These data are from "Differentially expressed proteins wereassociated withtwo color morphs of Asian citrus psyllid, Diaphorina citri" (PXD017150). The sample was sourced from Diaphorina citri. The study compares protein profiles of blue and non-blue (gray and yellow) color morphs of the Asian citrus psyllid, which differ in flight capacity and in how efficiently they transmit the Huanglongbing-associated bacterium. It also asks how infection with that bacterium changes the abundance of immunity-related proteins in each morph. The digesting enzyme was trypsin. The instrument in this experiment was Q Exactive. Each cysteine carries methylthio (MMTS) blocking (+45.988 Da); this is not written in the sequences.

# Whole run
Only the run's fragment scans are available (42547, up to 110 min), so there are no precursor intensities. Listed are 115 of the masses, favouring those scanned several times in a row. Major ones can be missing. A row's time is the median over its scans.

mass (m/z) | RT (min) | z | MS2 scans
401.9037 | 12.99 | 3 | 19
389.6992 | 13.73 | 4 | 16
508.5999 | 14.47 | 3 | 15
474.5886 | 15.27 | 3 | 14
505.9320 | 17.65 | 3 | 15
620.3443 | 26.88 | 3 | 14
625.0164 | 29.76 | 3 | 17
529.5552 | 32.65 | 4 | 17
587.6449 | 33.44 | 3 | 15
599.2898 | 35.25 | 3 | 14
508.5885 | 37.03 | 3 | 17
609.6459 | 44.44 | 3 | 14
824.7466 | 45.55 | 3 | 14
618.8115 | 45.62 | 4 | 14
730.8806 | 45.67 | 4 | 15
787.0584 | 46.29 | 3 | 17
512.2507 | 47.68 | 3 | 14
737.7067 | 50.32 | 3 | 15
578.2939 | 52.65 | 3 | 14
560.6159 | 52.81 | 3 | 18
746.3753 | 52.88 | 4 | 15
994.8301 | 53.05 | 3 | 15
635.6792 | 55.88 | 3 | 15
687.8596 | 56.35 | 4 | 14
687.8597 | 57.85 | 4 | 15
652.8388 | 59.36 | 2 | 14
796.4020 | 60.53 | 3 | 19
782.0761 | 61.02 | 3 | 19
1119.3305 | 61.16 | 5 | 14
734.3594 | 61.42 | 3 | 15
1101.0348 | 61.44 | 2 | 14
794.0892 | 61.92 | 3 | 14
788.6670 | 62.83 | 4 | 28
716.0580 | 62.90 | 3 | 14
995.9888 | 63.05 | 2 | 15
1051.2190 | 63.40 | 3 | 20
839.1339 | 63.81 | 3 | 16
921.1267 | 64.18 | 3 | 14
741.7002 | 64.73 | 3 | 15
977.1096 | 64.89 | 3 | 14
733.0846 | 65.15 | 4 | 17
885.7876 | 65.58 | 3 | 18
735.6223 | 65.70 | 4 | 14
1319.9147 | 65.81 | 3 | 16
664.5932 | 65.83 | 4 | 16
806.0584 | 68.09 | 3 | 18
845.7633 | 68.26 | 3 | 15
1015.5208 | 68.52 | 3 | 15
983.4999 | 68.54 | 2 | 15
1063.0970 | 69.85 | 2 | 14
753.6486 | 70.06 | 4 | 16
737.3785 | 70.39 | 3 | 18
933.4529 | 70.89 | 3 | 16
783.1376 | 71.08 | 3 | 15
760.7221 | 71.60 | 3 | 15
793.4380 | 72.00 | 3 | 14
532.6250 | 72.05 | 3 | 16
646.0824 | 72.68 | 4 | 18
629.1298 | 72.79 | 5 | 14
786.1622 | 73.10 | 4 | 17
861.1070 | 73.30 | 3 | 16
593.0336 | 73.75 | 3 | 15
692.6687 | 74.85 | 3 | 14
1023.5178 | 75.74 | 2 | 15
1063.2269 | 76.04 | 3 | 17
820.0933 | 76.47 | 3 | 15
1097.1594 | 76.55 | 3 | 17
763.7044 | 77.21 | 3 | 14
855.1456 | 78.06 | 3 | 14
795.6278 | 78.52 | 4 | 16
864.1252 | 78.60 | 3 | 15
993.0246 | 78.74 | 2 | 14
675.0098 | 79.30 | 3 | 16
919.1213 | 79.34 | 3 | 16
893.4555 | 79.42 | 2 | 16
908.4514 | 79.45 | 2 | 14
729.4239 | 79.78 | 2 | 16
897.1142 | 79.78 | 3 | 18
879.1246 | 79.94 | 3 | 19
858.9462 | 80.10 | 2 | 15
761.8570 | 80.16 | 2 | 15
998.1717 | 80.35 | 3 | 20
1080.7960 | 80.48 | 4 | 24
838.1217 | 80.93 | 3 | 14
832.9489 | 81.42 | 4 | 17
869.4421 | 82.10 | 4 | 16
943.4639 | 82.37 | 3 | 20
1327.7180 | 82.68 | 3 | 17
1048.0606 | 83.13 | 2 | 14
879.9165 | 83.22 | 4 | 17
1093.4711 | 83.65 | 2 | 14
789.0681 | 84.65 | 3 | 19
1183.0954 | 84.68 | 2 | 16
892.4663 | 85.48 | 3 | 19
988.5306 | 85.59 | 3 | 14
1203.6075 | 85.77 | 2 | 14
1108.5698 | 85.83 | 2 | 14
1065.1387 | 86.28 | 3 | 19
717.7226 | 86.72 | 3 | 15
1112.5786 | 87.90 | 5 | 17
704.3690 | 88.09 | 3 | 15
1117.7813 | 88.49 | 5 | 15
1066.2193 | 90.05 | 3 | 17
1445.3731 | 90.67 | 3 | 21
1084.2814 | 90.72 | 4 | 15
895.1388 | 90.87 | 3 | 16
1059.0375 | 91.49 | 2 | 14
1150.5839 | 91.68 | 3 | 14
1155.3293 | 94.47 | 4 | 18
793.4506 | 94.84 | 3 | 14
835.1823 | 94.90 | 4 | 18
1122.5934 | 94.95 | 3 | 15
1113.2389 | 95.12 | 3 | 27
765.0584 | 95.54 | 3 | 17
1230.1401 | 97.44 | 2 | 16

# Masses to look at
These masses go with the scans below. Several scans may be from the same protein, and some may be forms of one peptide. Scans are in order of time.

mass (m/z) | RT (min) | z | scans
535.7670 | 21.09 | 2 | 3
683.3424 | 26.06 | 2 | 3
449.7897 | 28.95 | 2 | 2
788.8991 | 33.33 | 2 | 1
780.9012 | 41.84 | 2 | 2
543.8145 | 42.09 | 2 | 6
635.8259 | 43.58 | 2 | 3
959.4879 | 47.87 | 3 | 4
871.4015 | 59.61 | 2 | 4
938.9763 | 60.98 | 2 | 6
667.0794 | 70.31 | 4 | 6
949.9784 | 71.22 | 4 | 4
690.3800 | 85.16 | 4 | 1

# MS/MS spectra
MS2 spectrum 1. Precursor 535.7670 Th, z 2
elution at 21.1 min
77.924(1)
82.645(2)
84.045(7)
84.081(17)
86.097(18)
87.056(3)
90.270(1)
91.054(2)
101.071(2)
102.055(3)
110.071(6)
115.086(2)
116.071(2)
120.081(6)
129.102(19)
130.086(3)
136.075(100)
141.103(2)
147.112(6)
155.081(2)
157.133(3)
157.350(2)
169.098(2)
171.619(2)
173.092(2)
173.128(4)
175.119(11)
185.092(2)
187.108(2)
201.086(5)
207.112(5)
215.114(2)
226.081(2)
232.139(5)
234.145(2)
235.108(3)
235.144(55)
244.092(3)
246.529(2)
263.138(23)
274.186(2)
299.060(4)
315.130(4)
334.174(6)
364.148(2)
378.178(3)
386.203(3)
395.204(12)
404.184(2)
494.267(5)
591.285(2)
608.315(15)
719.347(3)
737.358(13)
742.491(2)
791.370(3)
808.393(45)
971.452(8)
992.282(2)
Sequences that fit: {"VYAENVYGR": 0.99}
What each peak is: immonium Y 136.075 | a2 235.144 | y7 808.393 | b2 263.138 | y5 608.315 | y6 737.358 | y3 395.204 | y1 175.119 | y8 971.452 | immonium E-H2O 84.045 | b3 334.174 | y2 232.139 | y4 494.267 | int YA-CO 207.112 | int AE 201.086 | int AEN 315.130 | int YA 235.108 | y3-NH3 378.178 | immonium E 102.055 | int EN 244.092 | immonium N 87.056 | y7-NH3 791.370 | y6-H2O 719.347 | int AE-CO 173.092 | int YAE 364.148 | int EN-H2O 226.081 | y2-NH3 215.114 | y5-NH3 591.285

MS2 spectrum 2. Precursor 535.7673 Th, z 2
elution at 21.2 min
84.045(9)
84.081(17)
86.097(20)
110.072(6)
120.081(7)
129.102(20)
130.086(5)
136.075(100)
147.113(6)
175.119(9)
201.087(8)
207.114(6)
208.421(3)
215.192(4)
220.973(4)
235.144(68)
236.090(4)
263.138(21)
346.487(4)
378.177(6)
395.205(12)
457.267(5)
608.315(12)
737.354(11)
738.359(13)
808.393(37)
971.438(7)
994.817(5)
The same precursor as scan 1 and at about the same time. The peaks in common include that scan's b2, y1, y3, y5, y6 and y7.
Sequences that fit: {"VYAENVYGR": 0.99}
What each peak is: immonium Y 136.075 | a2 235.144 | y7 808.393 | b2 263.138 | y5 608.315 | y3 395.205 | y6 737.354 | y1 175.119 | immonium E-H2O 84.045 | int AE 201.087 | y3-NH3 378.177

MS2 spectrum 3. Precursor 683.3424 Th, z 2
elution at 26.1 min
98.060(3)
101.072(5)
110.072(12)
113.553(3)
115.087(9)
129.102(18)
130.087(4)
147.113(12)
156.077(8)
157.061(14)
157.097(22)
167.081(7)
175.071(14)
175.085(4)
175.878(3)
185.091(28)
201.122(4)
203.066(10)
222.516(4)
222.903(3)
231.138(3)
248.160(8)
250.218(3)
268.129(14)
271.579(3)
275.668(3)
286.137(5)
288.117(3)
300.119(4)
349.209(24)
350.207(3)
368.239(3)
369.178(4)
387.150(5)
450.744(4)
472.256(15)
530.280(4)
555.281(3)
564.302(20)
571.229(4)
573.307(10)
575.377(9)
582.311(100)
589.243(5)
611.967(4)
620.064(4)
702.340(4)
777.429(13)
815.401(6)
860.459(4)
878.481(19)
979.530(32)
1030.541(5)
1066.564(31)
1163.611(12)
Sequences that fit: {"SDPSTTSDLITTK": 0.99}
What each peak is: y11^2 582.311 | y9 979.530 | y10 1066.564 | int PS 185.091 | y3 349.209 | int PS-CO 157.097 | y8 878.481 | y1-H2O 129.102 | a2 175.071 | int PST-H2O 268.129 | y7 777.429 | y11 1163.611 | y1 147.113 | y11-H2O^2 573.307 | b2 203.066 | y5 575.377 | y2 248.160 | int PS-H2O 167.081 | int PST 286.137 | b4 387.150 | b6 589.243 | b3 300.119 | y1-NH3 130.087 | b6-H2O 571.229

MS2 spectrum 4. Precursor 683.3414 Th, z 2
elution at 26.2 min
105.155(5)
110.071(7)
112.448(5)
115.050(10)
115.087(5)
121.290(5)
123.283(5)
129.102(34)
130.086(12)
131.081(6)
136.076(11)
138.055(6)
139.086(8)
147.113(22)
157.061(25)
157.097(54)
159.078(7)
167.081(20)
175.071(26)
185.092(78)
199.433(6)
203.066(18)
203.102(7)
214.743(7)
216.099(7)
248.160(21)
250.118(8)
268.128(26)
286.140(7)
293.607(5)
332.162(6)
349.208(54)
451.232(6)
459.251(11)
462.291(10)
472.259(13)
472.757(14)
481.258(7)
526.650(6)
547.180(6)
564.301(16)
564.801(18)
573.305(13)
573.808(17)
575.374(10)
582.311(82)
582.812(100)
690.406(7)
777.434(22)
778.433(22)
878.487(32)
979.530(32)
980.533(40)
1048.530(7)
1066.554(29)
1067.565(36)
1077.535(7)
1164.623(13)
The same precursor as scan 3 and at about the same time. Recurring here: scan 3's y2, y3, y5, y7, y8, y9, y10 and y11^2.
Sequences that fit: {"SDPSTTSDLITTK": 0.99}
What each peak is: y11^2 13C 582.812 | y11^2 582.311 | y3 349.208 | y10 13C 1067.565 | y1-H2O 129.102 | y8 878.487 | y9 979.530 | y10 1066.554 | a2 175.071 | int PST-H2O 268.128 | y1 147.113 | y7 777.434 | y2 248.160 | b2 203.066 | y11-H2O^2 13C 573.808 | y11-H2O^2 573.305 | y1-NH3 130.086 | y5 575.374 | y4 462.291 | y9-H2O^2 481.258 | int PST 286.140 | y6 690.406

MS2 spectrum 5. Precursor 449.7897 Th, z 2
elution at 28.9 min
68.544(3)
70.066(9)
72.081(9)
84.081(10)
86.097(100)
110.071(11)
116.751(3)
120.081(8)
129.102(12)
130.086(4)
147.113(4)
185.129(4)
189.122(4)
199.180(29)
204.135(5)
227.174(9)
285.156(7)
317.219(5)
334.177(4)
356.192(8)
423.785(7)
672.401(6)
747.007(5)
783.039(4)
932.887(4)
Sequences that fit: {"IIAVNAIGK": 0.75}
What each peak is: immonium L/I 86.097 | a2 199.180 | y1-H2O 129.102 | immonium K-NH3 84.081 | b2 227.174 | immonium V 72.081 | int AVNA 356.192 | int AVN 285.156 | y7 672.401 | y3 317.219 | y2 204.135 | y1-NH3 130.086 | int IA 185.129 | y1 147.113

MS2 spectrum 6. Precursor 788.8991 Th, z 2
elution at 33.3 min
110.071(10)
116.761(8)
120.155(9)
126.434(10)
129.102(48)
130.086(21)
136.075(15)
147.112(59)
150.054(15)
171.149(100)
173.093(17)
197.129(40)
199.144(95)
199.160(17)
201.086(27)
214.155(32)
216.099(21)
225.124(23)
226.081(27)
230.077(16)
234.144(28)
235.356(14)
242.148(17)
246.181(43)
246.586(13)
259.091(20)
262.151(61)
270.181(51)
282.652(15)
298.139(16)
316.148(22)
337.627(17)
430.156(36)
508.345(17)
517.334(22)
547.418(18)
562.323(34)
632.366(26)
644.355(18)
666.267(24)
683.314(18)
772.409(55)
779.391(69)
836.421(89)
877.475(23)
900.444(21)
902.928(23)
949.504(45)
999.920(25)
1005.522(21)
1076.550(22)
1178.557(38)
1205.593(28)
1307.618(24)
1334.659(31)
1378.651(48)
Sequences that fit: {"VVAENDLGM(ox)DSAIVK": 0.99}
What each peak is: a2 171.149 | b2 199.144 | y8 836.421 | y7 779.391 | y1 147.112 | b3 270.181 | y13 1378.651 | y1-H2O 129.102 | y9 949.504 | y2 246.181 | y11 1178.557 | int AEND 430.156 | int AE 201.086 | y6 632.366 | y12 1307.618 | y5 517.334 | y1-NH3 130.086 | int AE-CO 173.093 | int ND 230.077

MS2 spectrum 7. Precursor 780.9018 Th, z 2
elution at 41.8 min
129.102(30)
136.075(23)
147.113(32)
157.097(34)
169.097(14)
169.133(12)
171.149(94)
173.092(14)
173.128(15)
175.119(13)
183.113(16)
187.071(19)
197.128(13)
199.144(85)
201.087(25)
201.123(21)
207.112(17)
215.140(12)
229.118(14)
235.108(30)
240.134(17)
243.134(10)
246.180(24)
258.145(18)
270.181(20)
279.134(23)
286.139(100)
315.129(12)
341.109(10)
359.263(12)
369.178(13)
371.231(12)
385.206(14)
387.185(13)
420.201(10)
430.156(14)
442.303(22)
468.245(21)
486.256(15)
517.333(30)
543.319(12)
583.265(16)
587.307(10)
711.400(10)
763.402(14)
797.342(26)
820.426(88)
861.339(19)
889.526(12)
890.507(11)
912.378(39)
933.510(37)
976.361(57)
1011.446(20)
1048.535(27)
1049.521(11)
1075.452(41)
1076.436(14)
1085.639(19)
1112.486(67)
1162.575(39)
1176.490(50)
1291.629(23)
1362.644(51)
Against scan 6, the neutral mass is about 15.99 Da lighter. The peaks in common include that scan's b2, b3, y1, y2 and y5. Moved by the same mass: that scan's y7 to 763.402, y8 to 820.426, y9 to 933.510, y11 to 1162.575, y12 to 1291.629.
Sequences that fit: {"VVAENDLGMDSAIVK": 0.99}
What each peak is: a2 171.149 | y8 820.426 | b2 199.144 | y13 1362.644 | y11 1162.575 | y9 933.510 | y1 147.113 | y1-H2O 129.102 | y5 517.333 | y10 1048.535 | y2 246.180 | y12 1291.629 | b3 270.181 | y7 763.402 | int AEND 430.156 | int DSAI 387.185 | y3 359.263 | int AEN 315.129 | int SAIV 371.231
Probably mixed in: VGEVTVDM(ox)MYGGMR, charge 2, m/z 780.85; its peaks: b2 157.097 | y1 175.119 | b3 286.139 | b4 385.206 | y4 420.201 | b5 486.256 | y5 583.265 | y7 861.339 | y10 1176.490

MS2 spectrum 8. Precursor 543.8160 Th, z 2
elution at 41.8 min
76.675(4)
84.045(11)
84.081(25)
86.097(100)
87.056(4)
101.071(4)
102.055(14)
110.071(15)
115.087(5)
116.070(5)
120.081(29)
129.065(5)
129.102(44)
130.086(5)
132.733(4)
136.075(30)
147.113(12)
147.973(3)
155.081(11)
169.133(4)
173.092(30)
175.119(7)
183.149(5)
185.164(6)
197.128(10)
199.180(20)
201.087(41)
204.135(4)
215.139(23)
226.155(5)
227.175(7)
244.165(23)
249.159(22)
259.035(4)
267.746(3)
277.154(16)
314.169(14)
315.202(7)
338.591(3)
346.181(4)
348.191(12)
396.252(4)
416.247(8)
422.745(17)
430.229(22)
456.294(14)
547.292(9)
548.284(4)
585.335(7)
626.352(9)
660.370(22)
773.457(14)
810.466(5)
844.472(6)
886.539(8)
Sequences that fit: {"AELIIMTAPK": 0.99}
What each peak is: immonium L/I 86.097 | y1-H2O 129.102 | b2 201.087 | a2 173.092 | immonium K-NH3 84.081 | y2 244.165 | y6 660.370 | b3 314.169 | y7 773.457 | immonium E 102.055 | y1 147.113 | immonium E-H2O 84.045 | y5 547.292 | y8 886.539 | y4 416.247 | y3 315.202 | y2-H2O 226.155 | y1-NH3 130.086 | int IMT 346.181
Probably mixed in: YLALPVPADK, charge 2, m/z 543.81; its peaks: b2 277.154 | b3 348.191 | y4 430.229 | y6 626.352 | y8 810.466

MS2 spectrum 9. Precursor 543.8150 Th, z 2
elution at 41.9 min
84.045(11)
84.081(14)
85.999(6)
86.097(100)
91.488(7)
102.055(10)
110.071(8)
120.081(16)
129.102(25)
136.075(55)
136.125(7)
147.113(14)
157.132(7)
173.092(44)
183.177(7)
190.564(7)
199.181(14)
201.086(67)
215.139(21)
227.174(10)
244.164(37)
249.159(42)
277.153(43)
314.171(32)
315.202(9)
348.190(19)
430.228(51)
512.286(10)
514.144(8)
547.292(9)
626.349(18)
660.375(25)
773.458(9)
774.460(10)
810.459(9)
The same precursor as scan 8 and at about the same time. Shared peaks include scan 8's b2, b3, y1, y2, y3, y5, y6 and y7.
Sequences that fit: {"AELIIMTAPK": 0.99}
What each peak is: immonium L/I 86.097 | b2 201.086 | a2 173.092 | y2 244.164 | b3 314.171 | y6 660.375 | y1-H2O 129.102 | int LI-CO 199.181 | y1 147.113 | immonium K-NH3 84.081 | immonium E-H2O 84.045 | int LI 227.174 | immonium E 102.055 | y3 315.202 | y5 547.292 | y7 773.458

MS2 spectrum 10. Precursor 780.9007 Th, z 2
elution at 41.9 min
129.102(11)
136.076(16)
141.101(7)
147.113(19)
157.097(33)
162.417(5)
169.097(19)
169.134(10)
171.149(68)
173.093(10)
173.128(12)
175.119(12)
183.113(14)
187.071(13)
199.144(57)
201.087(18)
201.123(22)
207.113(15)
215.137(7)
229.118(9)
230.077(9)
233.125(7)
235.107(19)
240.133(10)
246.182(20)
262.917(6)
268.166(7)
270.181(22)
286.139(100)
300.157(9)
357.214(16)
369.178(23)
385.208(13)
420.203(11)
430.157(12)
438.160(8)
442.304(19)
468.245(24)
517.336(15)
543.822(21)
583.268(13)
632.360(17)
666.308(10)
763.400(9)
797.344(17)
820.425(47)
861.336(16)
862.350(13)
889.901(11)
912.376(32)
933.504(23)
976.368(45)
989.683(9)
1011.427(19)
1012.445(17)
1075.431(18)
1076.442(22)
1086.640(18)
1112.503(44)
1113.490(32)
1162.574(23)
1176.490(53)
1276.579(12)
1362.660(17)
The same precursor as scan 7 and at about the same time. Recurring here: scan 7's y1, y2, y5, y7, y8, y9, y11 and y13.
Sequences that fit: {"VVAENDLGMDSAIVK": 0.99}
What each peak is: a2 171.149 | b2 199.144 | y8 820.425 | b11-H2O 1113.490 | y9 933.504 | y11 1162.574 | b3 270.181 | y2 246.182 | y1 147.113 | y6 632.360 | y13 1362.660 | y5 517.336 | int AEND 430.157 | y1-H2O 129.102 | y7 763.400 | int VAE 300.157
Probably mixed in: VGEVTVDM(ox)MYGGMR, charge 2, m/z 780.85; its peaks: b2 157.097 | y1 175.119 | b3 286.139 | b4 385.208 | y4 420.203 | y5 583.268 | y7 861.336 | y8 976.368 | y9 1075.431

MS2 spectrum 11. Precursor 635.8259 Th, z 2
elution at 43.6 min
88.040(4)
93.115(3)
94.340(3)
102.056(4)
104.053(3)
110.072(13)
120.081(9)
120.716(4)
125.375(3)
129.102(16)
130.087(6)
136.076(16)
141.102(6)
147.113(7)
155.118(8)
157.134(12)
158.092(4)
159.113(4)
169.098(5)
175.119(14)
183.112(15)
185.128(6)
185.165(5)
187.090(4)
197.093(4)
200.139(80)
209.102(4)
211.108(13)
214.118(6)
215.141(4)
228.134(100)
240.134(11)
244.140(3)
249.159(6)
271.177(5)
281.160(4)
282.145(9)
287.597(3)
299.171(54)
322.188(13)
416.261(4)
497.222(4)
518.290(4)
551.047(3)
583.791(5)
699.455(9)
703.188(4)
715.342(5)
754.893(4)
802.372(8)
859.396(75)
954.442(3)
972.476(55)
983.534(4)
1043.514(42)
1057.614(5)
Sequences that fit: {"NLAIGSTYEFR": 0.99}
What each peak is: b2 228.134 | a2 200.139 | y7 859.396 | y8 972.476 | b3 299.171 | y9 1043.514 | immonium Y 136.076 | y1 175.119 | b2-NH3 211.108 | y2 322.188 | int LA-CO 157.134 | immonium F 120.081 | b3-NH3 282.145 | y6 802.372 | int LA 185.128 | y5 715.342 | a3 271.177 | immonium E 102.056 | b3-H2O 281.160 | y1-NH3 158.092

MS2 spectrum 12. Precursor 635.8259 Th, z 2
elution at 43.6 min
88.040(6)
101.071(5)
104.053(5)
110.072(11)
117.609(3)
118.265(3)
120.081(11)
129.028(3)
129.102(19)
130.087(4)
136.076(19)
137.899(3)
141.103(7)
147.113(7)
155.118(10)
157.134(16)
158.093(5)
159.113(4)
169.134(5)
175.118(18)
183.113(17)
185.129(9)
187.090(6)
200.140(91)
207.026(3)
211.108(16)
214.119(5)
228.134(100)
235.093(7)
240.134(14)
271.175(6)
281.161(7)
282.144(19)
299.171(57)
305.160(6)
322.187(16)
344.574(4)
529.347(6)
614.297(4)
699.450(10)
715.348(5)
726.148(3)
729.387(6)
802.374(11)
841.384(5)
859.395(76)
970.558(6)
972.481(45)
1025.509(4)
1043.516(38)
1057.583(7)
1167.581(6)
The same precursor as scan 11 and at about the same time. Shared peaks include scan 11's b3, y1, y2, y5, y6, y7, y8 and y9.
Sequences that fit: {"NLAIGSTYEFR": 0.99}
What each peak is: b2 228.134 | a2 200.140 | y7 859.395 | b3 299.171 | y8 972.481 | y9 1043.516 | b3-NH3 282.144 | immonium Y 136.076 | y1 175.118 | y2 322.187 | b2-NH3 211.108 | int LA-CO 157.134 | y6 802.374 | immonium F 120.081 | int LA 185.129 | b3-H2O 281.161 | y2-NH3 305.160 | a3 271.175 | y1-NH3 158.093 | y5 715.348 | y7-H2O 841.384 | y9-H2O 1025.509 | y4 614.297

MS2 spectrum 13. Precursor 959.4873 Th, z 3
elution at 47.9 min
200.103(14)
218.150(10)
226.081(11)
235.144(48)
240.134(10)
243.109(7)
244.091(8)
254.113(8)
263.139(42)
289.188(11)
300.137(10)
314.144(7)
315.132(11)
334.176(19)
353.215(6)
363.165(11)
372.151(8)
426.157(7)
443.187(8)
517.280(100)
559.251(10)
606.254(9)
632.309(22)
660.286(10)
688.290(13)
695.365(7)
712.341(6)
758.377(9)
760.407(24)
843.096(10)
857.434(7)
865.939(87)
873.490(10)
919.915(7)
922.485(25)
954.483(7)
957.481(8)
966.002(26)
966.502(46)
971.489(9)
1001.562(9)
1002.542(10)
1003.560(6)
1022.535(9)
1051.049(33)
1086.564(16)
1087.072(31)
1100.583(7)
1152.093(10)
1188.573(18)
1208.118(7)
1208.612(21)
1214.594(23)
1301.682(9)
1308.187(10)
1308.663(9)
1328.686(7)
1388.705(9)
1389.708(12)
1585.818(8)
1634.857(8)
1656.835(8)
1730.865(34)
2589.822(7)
Sequences that fit: {"VYAQNEAGLSLPSSASNSVQIKDPMAAK": 0.99}
What each peak is: y5 517.280 | y17^2 865.939 | a2 235.144 | y19^2 13C 966.502 | b2 263.139 | y17 1730.865 | y21^2 1051.049 | y22^2 13C 1087.072 | y19^2 966.002 | y18^2 922.485 | y7 760.407 | y6 632.309 | b3 334.176 | y22^2 1086.564 | int AQ 200.103 | b6-NH3 688.290 | y13 13C 1389.708 | int YAQ 363.165 | int NEA 315.132 | int NE-H2O 226.081 | y3 289.188 | y2 218.150 | y8 873.490 | b5-NH3 559.251 | int PMA 300.137 | y12 1301.682 | y13 1388.705 | y9 1001.562 | y20^2 1022.535 | int AQNE 443.187 | y19-NH3^2 957.481 | int NE 244.091 | int QNE 372.151 | y24^2 1208.118 | int QN 243.109 | y17-NH3^2 857.434 | int AQN 314.144

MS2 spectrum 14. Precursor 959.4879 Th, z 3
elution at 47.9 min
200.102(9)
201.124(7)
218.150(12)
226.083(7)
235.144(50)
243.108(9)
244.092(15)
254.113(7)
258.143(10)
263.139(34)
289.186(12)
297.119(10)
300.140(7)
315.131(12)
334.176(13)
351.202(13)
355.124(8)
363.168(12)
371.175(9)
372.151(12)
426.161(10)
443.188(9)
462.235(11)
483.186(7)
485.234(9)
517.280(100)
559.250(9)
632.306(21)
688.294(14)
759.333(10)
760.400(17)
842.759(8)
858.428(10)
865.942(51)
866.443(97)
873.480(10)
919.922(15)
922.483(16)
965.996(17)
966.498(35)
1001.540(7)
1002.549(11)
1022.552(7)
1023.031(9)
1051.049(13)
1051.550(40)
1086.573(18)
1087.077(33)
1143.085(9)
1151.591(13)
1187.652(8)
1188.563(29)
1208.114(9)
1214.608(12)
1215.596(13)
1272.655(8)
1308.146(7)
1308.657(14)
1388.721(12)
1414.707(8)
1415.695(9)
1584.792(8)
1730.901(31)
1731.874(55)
Same precursor as scan 13 and at about the same time. Shared peaks include scan 13's y13, y17^2, y18^2, y19^2, y20^2, y21^2, y22^2 and y24^2.
Sequences that fit: {"VYAQNEAGLSLPSSASNSVQIKDPMAAK": 0.99}
What each peak is: y5 517.280 | y17^2 13C 866.443 | y17^2 865.942 | a2 235.144 | y19^2 13C 966.498 | b2 263.139 | y22^2 13C 1087.077 | y6 632.306 | y22^2 1086.573 | y19^2 965.996 | y7 760.400 | y18^2 922.483 | int NE 244.092 | b6-NH3 688.294 | y21^2 1051.049 | b3 334.176 | int NEA 315.131 | y13 1388.721 | y3 289.186 | y2 218.150 | int QNE 372.151 | int YAQ 363.168 | b4 462.235 | int NEA-H2O 297.119 | b7-NH3 759.333 | y8 873.480 | int GLS 258.143 | int AQ 200.102 | int AQNE 443.188 | b5-NH3 559.250 | y24^2 1208.114 | int PMAA 371.175 | int QN 243.108 | y11 1187.652 | y9 1001.540 | int NE-H2O 226.083 | int PMA 300.140 | y2-NH3 201.124 | y20^2 1022.552

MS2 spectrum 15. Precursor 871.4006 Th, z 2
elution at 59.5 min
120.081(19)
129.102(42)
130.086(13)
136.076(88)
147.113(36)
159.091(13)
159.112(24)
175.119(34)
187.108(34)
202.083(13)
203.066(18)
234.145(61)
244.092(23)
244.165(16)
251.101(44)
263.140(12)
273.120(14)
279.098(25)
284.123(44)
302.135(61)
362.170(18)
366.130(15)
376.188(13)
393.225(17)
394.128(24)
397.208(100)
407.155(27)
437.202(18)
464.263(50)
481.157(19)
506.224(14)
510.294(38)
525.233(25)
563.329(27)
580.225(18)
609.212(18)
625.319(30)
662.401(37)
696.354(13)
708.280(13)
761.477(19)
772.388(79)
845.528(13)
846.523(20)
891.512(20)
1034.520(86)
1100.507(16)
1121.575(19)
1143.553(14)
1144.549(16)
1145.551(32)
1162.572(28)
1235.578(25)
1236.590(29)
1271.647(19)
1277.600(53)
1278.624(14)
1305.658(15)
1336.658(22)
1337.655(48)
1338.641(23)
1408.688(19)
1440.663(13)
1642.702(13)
Sequences that fit: {"VSDYDQYVFDIYSK": 0.99}
What each peak is: y3 397.208 | immonium Y 136.076 | y8 1034.520 | y6 772.388 | b3 302.135 | y2 234.145 | y10 1277.600 | int YS 251.101 | b3-H2O 284.123 | y1-H2O 129.102 | y4 510.294 | y1 147.113 | b2 187.108 | y9-NH3 1145.551 | y5 625.319 | y9 1162.572 | int YDQ 407.155 | int YVFD 525.233 | int DY 279.098 | int DYD 394.128 | a2 159.112 | int DQ 244.092 | int SDYD 481.157 | immonium F 120.081 | int VFD 362.170 | int SD 203.066 | b5 580.225 | int SDY 366.130 | int DQYV 506.224 | y1-NH3 130.086 | b6 708.280 | int FDI 376.188 | y11 1440.663 | int YV 263.140
Probably mixed in: MSGGATDDDEVVVAAFR, charge 2, m/z 870.40; its peaks: y1 175.119 | y3 393.225 | y4 464.263 | y5 563.329 | y6 662.401

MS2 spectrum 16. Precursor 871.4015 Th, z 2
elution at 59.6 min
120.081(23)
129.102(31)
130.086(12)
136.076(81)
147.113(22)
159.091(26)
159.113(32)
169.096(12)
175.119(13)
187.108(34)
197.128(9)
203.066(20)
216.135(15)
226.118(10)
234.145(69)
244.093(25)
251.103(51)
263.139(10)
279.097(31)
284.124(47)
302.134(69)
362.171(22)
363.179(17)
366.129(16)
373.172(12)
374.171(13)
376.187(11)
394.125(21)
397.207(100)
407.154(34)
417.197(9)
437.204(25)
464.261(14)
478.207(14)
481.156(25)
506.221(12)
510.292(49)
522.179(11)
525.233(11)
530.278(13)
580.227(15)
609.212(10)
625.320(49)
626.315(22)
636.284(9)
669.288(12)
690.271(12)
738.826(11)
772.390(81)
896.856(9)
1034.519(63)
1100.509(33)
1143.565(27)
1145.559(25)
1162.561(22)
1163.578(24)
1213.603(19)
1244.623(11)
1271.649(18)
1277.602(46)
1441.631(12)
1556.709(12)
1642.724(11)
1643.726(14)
Same precursor as scan 15 and at about the same time. The peaks in common include that scan's y1, y2, y3, y4, y5, y6, y8 and y10.
Sequences that fit: {"VSDYDQYVFDIYSK": 0.99}
What each peak is: y3 397.207 | y6 772.390 | immonium Y 136.076 | b3 302.134 | y2 234.145 | y8 1034.519 | int YS 251.103 | y4 510.292 | y5 625.320 | b3-H2O 284.124 | y10 1277.602 | int YDQ 407.154 | b2 187.108 | a2 159.113 | y1-H2O 129.102 | int DY 279.097 | int SDYD 481.156 | int DQ 244.093 | y9-NH3 1145.559 | immonium F 120.081 | int VFD 362.171 | y1 147.113 | int DYD 394.125 | int SD 203.066 | int SDY 366.129 | y2-H2O 216.135 | b5 580.227 | y13 13C 1643.726 | y1-NH3 130.086 | b6-H2O 690.271 | int DQYV 506.221 | b2-H2O 169.096 | int YVFD 525.233 | y13 1642.724 | int FDI 376.187 | int DYDQ 522.179 | int YV 263.139

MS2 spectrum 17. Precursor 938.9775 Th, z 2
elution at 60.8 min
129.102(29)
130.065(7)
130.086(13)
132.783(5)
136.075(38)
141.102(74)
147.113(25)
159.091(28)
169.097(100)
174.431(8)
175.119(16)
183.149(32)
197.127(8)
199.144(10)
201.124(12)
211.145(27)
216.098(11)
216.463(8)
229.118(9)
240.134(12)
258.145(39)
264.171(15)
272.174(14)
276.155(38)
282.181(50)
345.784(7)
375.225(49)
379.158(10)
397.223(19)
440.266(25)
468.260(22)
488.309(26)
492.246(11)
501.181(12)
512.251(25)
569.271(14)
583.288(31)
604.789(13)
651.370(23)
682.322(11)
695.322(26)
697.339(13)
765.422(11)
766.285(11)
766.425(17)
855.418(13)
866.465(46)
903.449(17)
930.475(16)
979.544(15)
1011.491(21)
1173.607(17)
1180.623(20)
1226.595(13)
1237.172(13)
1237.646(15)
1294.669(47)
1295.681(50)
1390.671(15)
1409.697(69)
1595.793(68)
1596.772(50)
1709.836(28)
Sequences that fit: {"APIWDGGSNITNYIVEK": 0.99}
What each peak is: b2 169.097 | a2 141.102 | y13 1409.697 | y14 1595.793 | b3 282.181 | y12 13C 1295.681 | y3 375.225 | y12 1294.669 | y7 866.465 | y2-H2O 258.145 | immonium Y 136.075 | y2 276.155 | int PI-CO 183.149 | b5 583.288 | y1-H2O 129.102 | immonium W 159.091 | int PI 211.145 | y4 488.309 | a4 440.266 | y1 147.113 | int PIWD 512.251 | y5 651.370 | b4 468.260 | b10 1011.491 | y10 1180.623 | int PIW 397.223 | y16^2 903.449 | precursor-NH3^2 930.475 | y11 1237.646 | b3-H2O 264.171 | y8 979.544 | int PIWDG 569.271 | b12 1226.595 | b7 697.339 | y1-NH3 130.086 | int VE-CO 201.124 | y6 765.422 | int TN 216.098 | int ITNY 492.246 | int VE 229.118

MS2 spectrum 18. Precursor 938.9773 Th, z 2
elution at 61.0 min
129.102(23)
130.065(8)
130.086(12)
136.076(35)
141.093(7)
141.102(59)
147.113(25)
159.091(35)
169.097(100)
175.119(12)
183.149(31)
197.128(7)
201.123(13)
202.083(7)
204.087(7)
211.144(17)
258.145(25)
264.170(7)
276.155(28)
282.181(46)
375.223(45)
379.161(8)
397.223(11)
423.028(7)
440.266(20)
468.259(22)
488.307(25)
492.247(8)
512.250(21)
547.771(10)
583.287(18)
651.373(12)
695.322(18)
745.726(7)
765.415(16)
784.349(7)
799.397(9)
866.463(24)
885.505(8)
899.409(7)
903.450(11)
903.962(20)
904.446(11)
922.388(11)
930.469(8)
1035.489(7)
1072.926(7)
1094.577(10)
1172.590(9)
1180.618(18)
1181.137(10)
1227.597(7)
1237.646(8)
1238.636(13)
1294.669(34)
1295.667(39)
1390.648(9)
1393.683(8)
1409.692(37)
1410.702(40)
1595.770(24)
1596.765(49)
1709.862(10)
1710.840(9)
Same precursor as scan 17 and at about the same time. The peaks in common include that scan's y6, y7, y10, y11, y12, y13, y14 and y16^2.
Sequences that fit: {"APIWDGGSNITNYIVEK": 0.99}
What each peak is: b2 169.097 | a2 141.102 | b3 282.181 | y3 375.223 | y13 13C 1410.702 | y12 13C 1295.667 | y13 1409.692 | immonium Y 136.076 | immonium W 159.091 | y12 1294.669 | int PI-CO 183.149 | y2 276.155 | y2-H2O 258.145 | y1 147.113 | y4 488.307 | y7 866.463 | y14 1595.770 | y1-H2O 129.102 | b4 468.259 | int PIWD 512.250 | a4 440.266 | b5 583.287 | y10 1180.618 | int PI 211.144 | y6 765.415 | y5 651.373 | y1-NH3 130.086 | int PIW 397.223 | y16^2 903.450 | y11 1237.646 | int TNY 379.161 | int ITNY 492.247 | precursor-NH3^2 930.469 | b3-H2O 264.170 | int SN 202.083

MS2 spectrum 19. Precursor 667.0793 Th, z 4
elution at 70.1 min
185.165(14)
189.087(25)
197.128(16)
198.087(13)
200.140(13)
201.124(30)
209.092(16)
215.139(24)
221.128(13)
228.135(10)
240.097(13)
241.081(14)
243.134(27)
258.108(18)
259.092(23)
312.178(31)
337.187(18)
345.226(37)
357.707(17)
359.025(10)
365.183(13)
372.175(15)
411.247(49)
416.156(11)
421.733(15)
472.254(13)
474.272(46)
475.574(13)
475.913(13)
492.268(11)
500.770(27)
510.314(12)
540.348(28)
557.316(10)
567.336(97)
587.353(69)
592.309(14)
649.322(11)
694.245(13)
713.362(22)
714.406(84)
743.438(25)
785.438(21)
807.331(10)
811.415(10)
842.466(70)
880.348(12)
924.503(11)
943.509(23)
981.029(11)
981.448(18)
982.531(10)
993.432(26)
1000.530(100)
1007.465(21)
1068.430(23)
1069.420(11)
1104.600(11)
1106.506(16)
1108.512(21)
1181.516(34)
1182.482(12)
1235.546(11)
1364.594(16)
Sequences that fit: {"TSSVYDHYDILEEIGTGAFGVVHR": 0.99}
What each peak is: y10 1000.530 | y5 567.336 | y6 714.406 | y8 842.466 | y3 411.247 | b10 1181.516 | y2 312.178 | int LE 243.134 | y10^2 500.770 | b2 189.087 | int LE-CO 215.139 | y9 943.509 | b9 1068.430 | int EE 259.092 | y7 785.438 | b3-H2O 258.108 | y6^2 357.707 | y8^2 421.733 | int LEE 372.175 | int EE-H2O 241.081 | y9^2 472.254 | y4 510.314 | int YDH 416.156 | y11^2 557.316 | y10-H2O 982.531

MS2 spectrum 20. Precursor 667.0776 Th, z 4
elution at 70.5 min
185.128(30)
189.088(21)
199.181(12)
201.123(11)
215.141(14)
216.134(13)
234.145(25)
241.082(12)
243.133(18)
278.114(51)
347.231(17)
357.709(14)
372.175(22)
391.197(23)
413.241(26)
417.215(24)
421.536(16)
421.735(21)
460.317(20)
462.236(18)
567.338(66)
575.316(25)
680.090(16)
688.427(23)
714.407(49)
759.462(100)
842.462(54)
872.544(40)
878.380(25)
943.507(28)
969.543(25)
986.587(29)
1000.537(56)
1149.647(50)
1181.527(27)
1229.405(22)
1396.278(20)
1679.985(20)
Same precursor as scan 19 and at about the same time. Shared peaks include that scan's b10, y5, y6, y6^2, y8, y8^2, y9 and y10.
Sequences that fit: {"TSSVYDHYDILEEIGTGAFGVVHR": 0.90}
What each peak is: y5 567.338 | y10 1000.537 | y8 842.462 | y6 714.407 | y9 943.507 | b10 1181.527 | int LEE 372.175 | b2 189.088 | y8^2 421.735 | y6^2 357.709
Probably mixed in: AIYNLADLLISK, charge 2, m/z 667.39; its peaks: b2 185.128 | y2 234.145 | y3 347.231 | y4 460.317 | b4 462.236 | y6 688.427 | y7 759.462 | y8 872.544 | y9 986.587

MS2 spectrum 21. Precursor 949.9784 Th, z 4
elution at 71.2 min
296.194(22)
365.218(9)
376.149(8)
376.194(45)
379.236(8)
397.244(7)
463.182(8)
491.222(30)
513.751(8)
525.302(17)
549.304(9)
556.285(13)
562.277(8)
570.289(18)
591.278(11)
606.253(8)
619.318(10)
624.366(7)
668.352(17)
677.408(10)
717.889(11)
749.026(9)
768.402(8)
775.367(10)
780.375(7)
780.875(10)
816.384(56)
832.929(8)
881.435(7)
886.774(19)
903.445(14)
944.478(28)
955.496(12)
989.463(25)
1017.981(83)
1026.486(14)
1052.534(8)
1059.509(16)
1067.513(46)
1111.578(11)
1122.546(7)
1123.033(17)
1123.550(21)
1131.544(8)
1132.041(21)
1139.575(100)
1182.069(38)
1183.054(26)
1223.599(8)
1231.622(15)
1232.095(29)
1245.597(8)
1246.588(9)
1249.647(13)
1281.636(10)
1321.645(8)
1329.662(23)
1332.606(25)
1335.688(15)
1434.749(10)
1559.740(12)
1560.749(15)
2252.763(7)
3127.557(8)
Sequences that fit: {"SPYDKPSPPGIPVVTQVGGDFVNLSWDKPLDDGGSR": 0.99}
What each peak is: b11 1139.575 | y19^2 1017.981 | y8 816.384 | y20^2 1067.513 | y4 376.194 | y22^2 1182.069 | y5 491.222 | y9 944.478 | y12 1332.606 | y18^2 989.463 | y25^2 1329.662 | y21^2 13C 1132.041 | y25^3 886.774 | b11^2 570.289 | b13^2 668.352 | y21-NH3^2 1123.033 | int PVVTQ 525.302 | y10 1059.509 | b13 1335.688 | y14 13C 1560.749 | b10 1026.486 | y16^2 903.445 | y14 1559.740 | b5 591.278 | b14^2 717.889 | a11 1111.578 | b14 1434.749 | y14^2 13C 780.875 | b7 775.367 | int PSPPGI 549.304 | int PPGI 365.218 | int PYD 376.149 | y6 606.253 | b4 463.182 | b10^2 513.751 | y21^2 1131.544 | b15^2 768.402 | y11 1245.597 | y14^2 780.375 | int PVVT 397.244 | b11-NH3 1122.546

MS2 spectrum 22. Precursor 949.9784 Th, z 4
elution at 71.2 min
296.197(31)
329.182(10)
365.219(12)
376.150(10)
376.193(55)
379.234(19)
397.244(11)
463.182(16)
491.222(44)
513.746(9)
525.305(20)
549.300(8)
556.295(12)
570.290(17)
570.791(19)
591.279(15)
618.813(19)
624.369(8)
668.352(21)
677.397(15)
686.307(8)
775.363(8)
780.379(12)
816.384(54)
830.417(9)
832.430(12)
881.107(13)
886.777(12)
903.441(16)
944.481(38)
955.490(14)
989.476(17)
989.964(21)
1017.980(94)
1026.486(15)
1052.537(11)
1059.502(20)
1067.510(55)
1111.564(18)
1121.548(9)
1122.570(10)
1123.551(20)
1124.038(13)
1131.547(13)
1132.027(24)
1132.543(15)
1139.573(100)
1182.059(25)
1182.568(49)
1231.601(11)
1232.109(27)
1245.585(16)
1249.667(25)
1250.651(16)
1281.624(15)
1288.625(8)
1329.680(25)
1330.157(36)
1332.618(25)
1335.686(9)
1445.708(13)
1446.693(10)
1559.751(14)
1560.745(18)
The same precursor as scan 21 and at about the same time. Recurring here: that scan's y16^2, y18^2, y19^2, y20^2, y21^2, y22^2, y25^2 and y25^3.
Sequences that fit: {"SPYDKPSPPGIPVVTQVGGDFVNLSWDKPLDDGGSR": 0.99}
What each peak is: b11 1139.573 | y19^2 1017.980 | y4 376.193 | y20^2 1067.510 | y8 816.384 | y22^2 13C 1182.568 | y5 491.222 | y9 944.481 | int PVV 296.197 | y23^2 13C 1232.109 | y25^2 1329.680 | y22^2 1182.059 | y12 1332.618 | b13^2 668.352 | y10 1059.502 | int PVVTQ 525.305 | b12^2 618.813 | b11^2 13C 570.791 | y14 13C 1560.745 | b11^2 570.290 | y18^2 989.476 | b4 463.182 | y11 1245.585 | y16^2 903.441 | b10 1026.486 | b5 591.279 | y14 1559.751 | y13 1445.708 | y21^2 1131.547 | int PPGI 365.219 | b16^2 832.430 | y14^2 780.379 | y25^3 886.777 | int PVVT 397.244 | y23^2 1231.601 | int VTQ 329.182 | int PYD 376.150 | b11-H2O 1121.548 | b13 1335.686 | b10^2 513.746 | int PSPPGI 549.300 | int PVVTQV 624.369 | b7 775.363

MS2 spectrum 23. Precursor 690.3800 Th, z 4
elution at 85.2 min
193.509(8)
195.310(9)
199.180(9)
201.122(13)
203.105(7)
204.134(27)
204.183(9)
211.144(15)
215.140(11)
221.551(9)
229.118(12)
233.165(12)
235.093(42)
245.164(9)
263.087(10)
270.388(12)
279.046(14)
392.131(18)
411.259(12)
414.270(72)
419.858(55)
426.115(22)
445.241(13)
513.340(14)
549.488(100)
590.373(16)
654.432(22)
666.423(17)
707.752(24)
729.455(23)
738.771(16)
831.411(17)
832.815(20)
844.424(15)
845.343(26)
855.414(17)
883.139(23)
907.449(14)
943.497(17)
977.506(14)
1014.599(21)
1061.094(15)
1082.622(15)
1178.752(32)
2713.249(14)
Sequences that fit: {"ICEFVGGEKPDFIVPLKDLVVPLGK": 0.90}
What each peak is: y4 414.270 | a2 235.093 | y11 1178.752 | y2 204.134 | y20^3 707.752 | int CEF 426.115 | y23^3 832.815 | b3 392.131 | int PLKDLV 666.423 | y5 513.340 | b2 263.087

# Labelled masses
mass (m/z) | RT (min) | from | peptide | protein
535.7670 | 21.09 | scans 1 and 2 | VYAENVYGR | Twitchin-like (A0A1S4EFF8)
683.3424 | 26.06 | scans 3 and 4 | SDPSTTSDLITTK | Twitchin-like (A0A1S4EFF8)
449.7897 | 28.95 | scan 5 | IIAVNAIGK (uncertain) | Twitchin-like (A0A1S4EFF8), if the peptide is right
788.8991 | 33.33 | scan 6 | VVAENDLGM(ox)DSAIVK | Twitchin-like (A0A1S4EFF8)
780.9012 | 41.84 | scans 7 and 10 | VVAENDLGMDSAIVK | Twitchin-like (A0A1S4EFF8)
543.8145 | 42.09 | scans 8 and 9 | AELIIMTAPK | Twitchin-like (A0A1S4EFF8)
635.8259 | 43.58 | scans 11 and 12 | NLAIGSTYEFR | Twitchin-like (A0A1S4EFF8)
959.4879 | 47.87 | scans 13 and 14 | VYAQNEAGLSLPSSASNSVQIKDPMAAK | Twitchin-like (A0A1S4EFF8)
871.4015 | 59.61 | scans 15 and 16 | VSDYDQYVFDIYSK | Twitchin-like (A0A1S4EFF8)
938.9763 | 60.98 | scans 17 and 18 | APIWDGGSNITNYIVEK | Twitchin-like (A0A1S4EFF8)
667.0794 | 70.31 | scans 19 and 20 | TSSVYDHYDILEEIGTGAFGVVHR | Twitchin-like (A0A1S4EFF8)
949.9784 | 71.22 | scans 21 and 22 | SPYDKPSPPGIPVVTQVGGDFVNLSWDKPLDDGGSR | Twitchin-like (A0A1S4EFF8)
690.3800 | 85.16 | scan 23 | ICEFVGGEKPDFIVPLKDLVVPLGK | Twitchin-like (A0A1S4EFF8)

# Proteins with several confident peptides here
- Scans 1, 2, 3, 4, 6, 7, 8, 9, 10, 11, 12, 13, 14, 15, 16, 17, 18, 19, 20, 21, 22 and 23: 11 peptides of Twitchin-like (LOC103512394, A0A1S4EFF8). These scans cover residues 74-98, 365-400, 444-471, 558-567, 641-655, 684-700, 734-755, 784-797, 807-830 and 958-968 of its 1368 residues. Scan 5 may belong here too.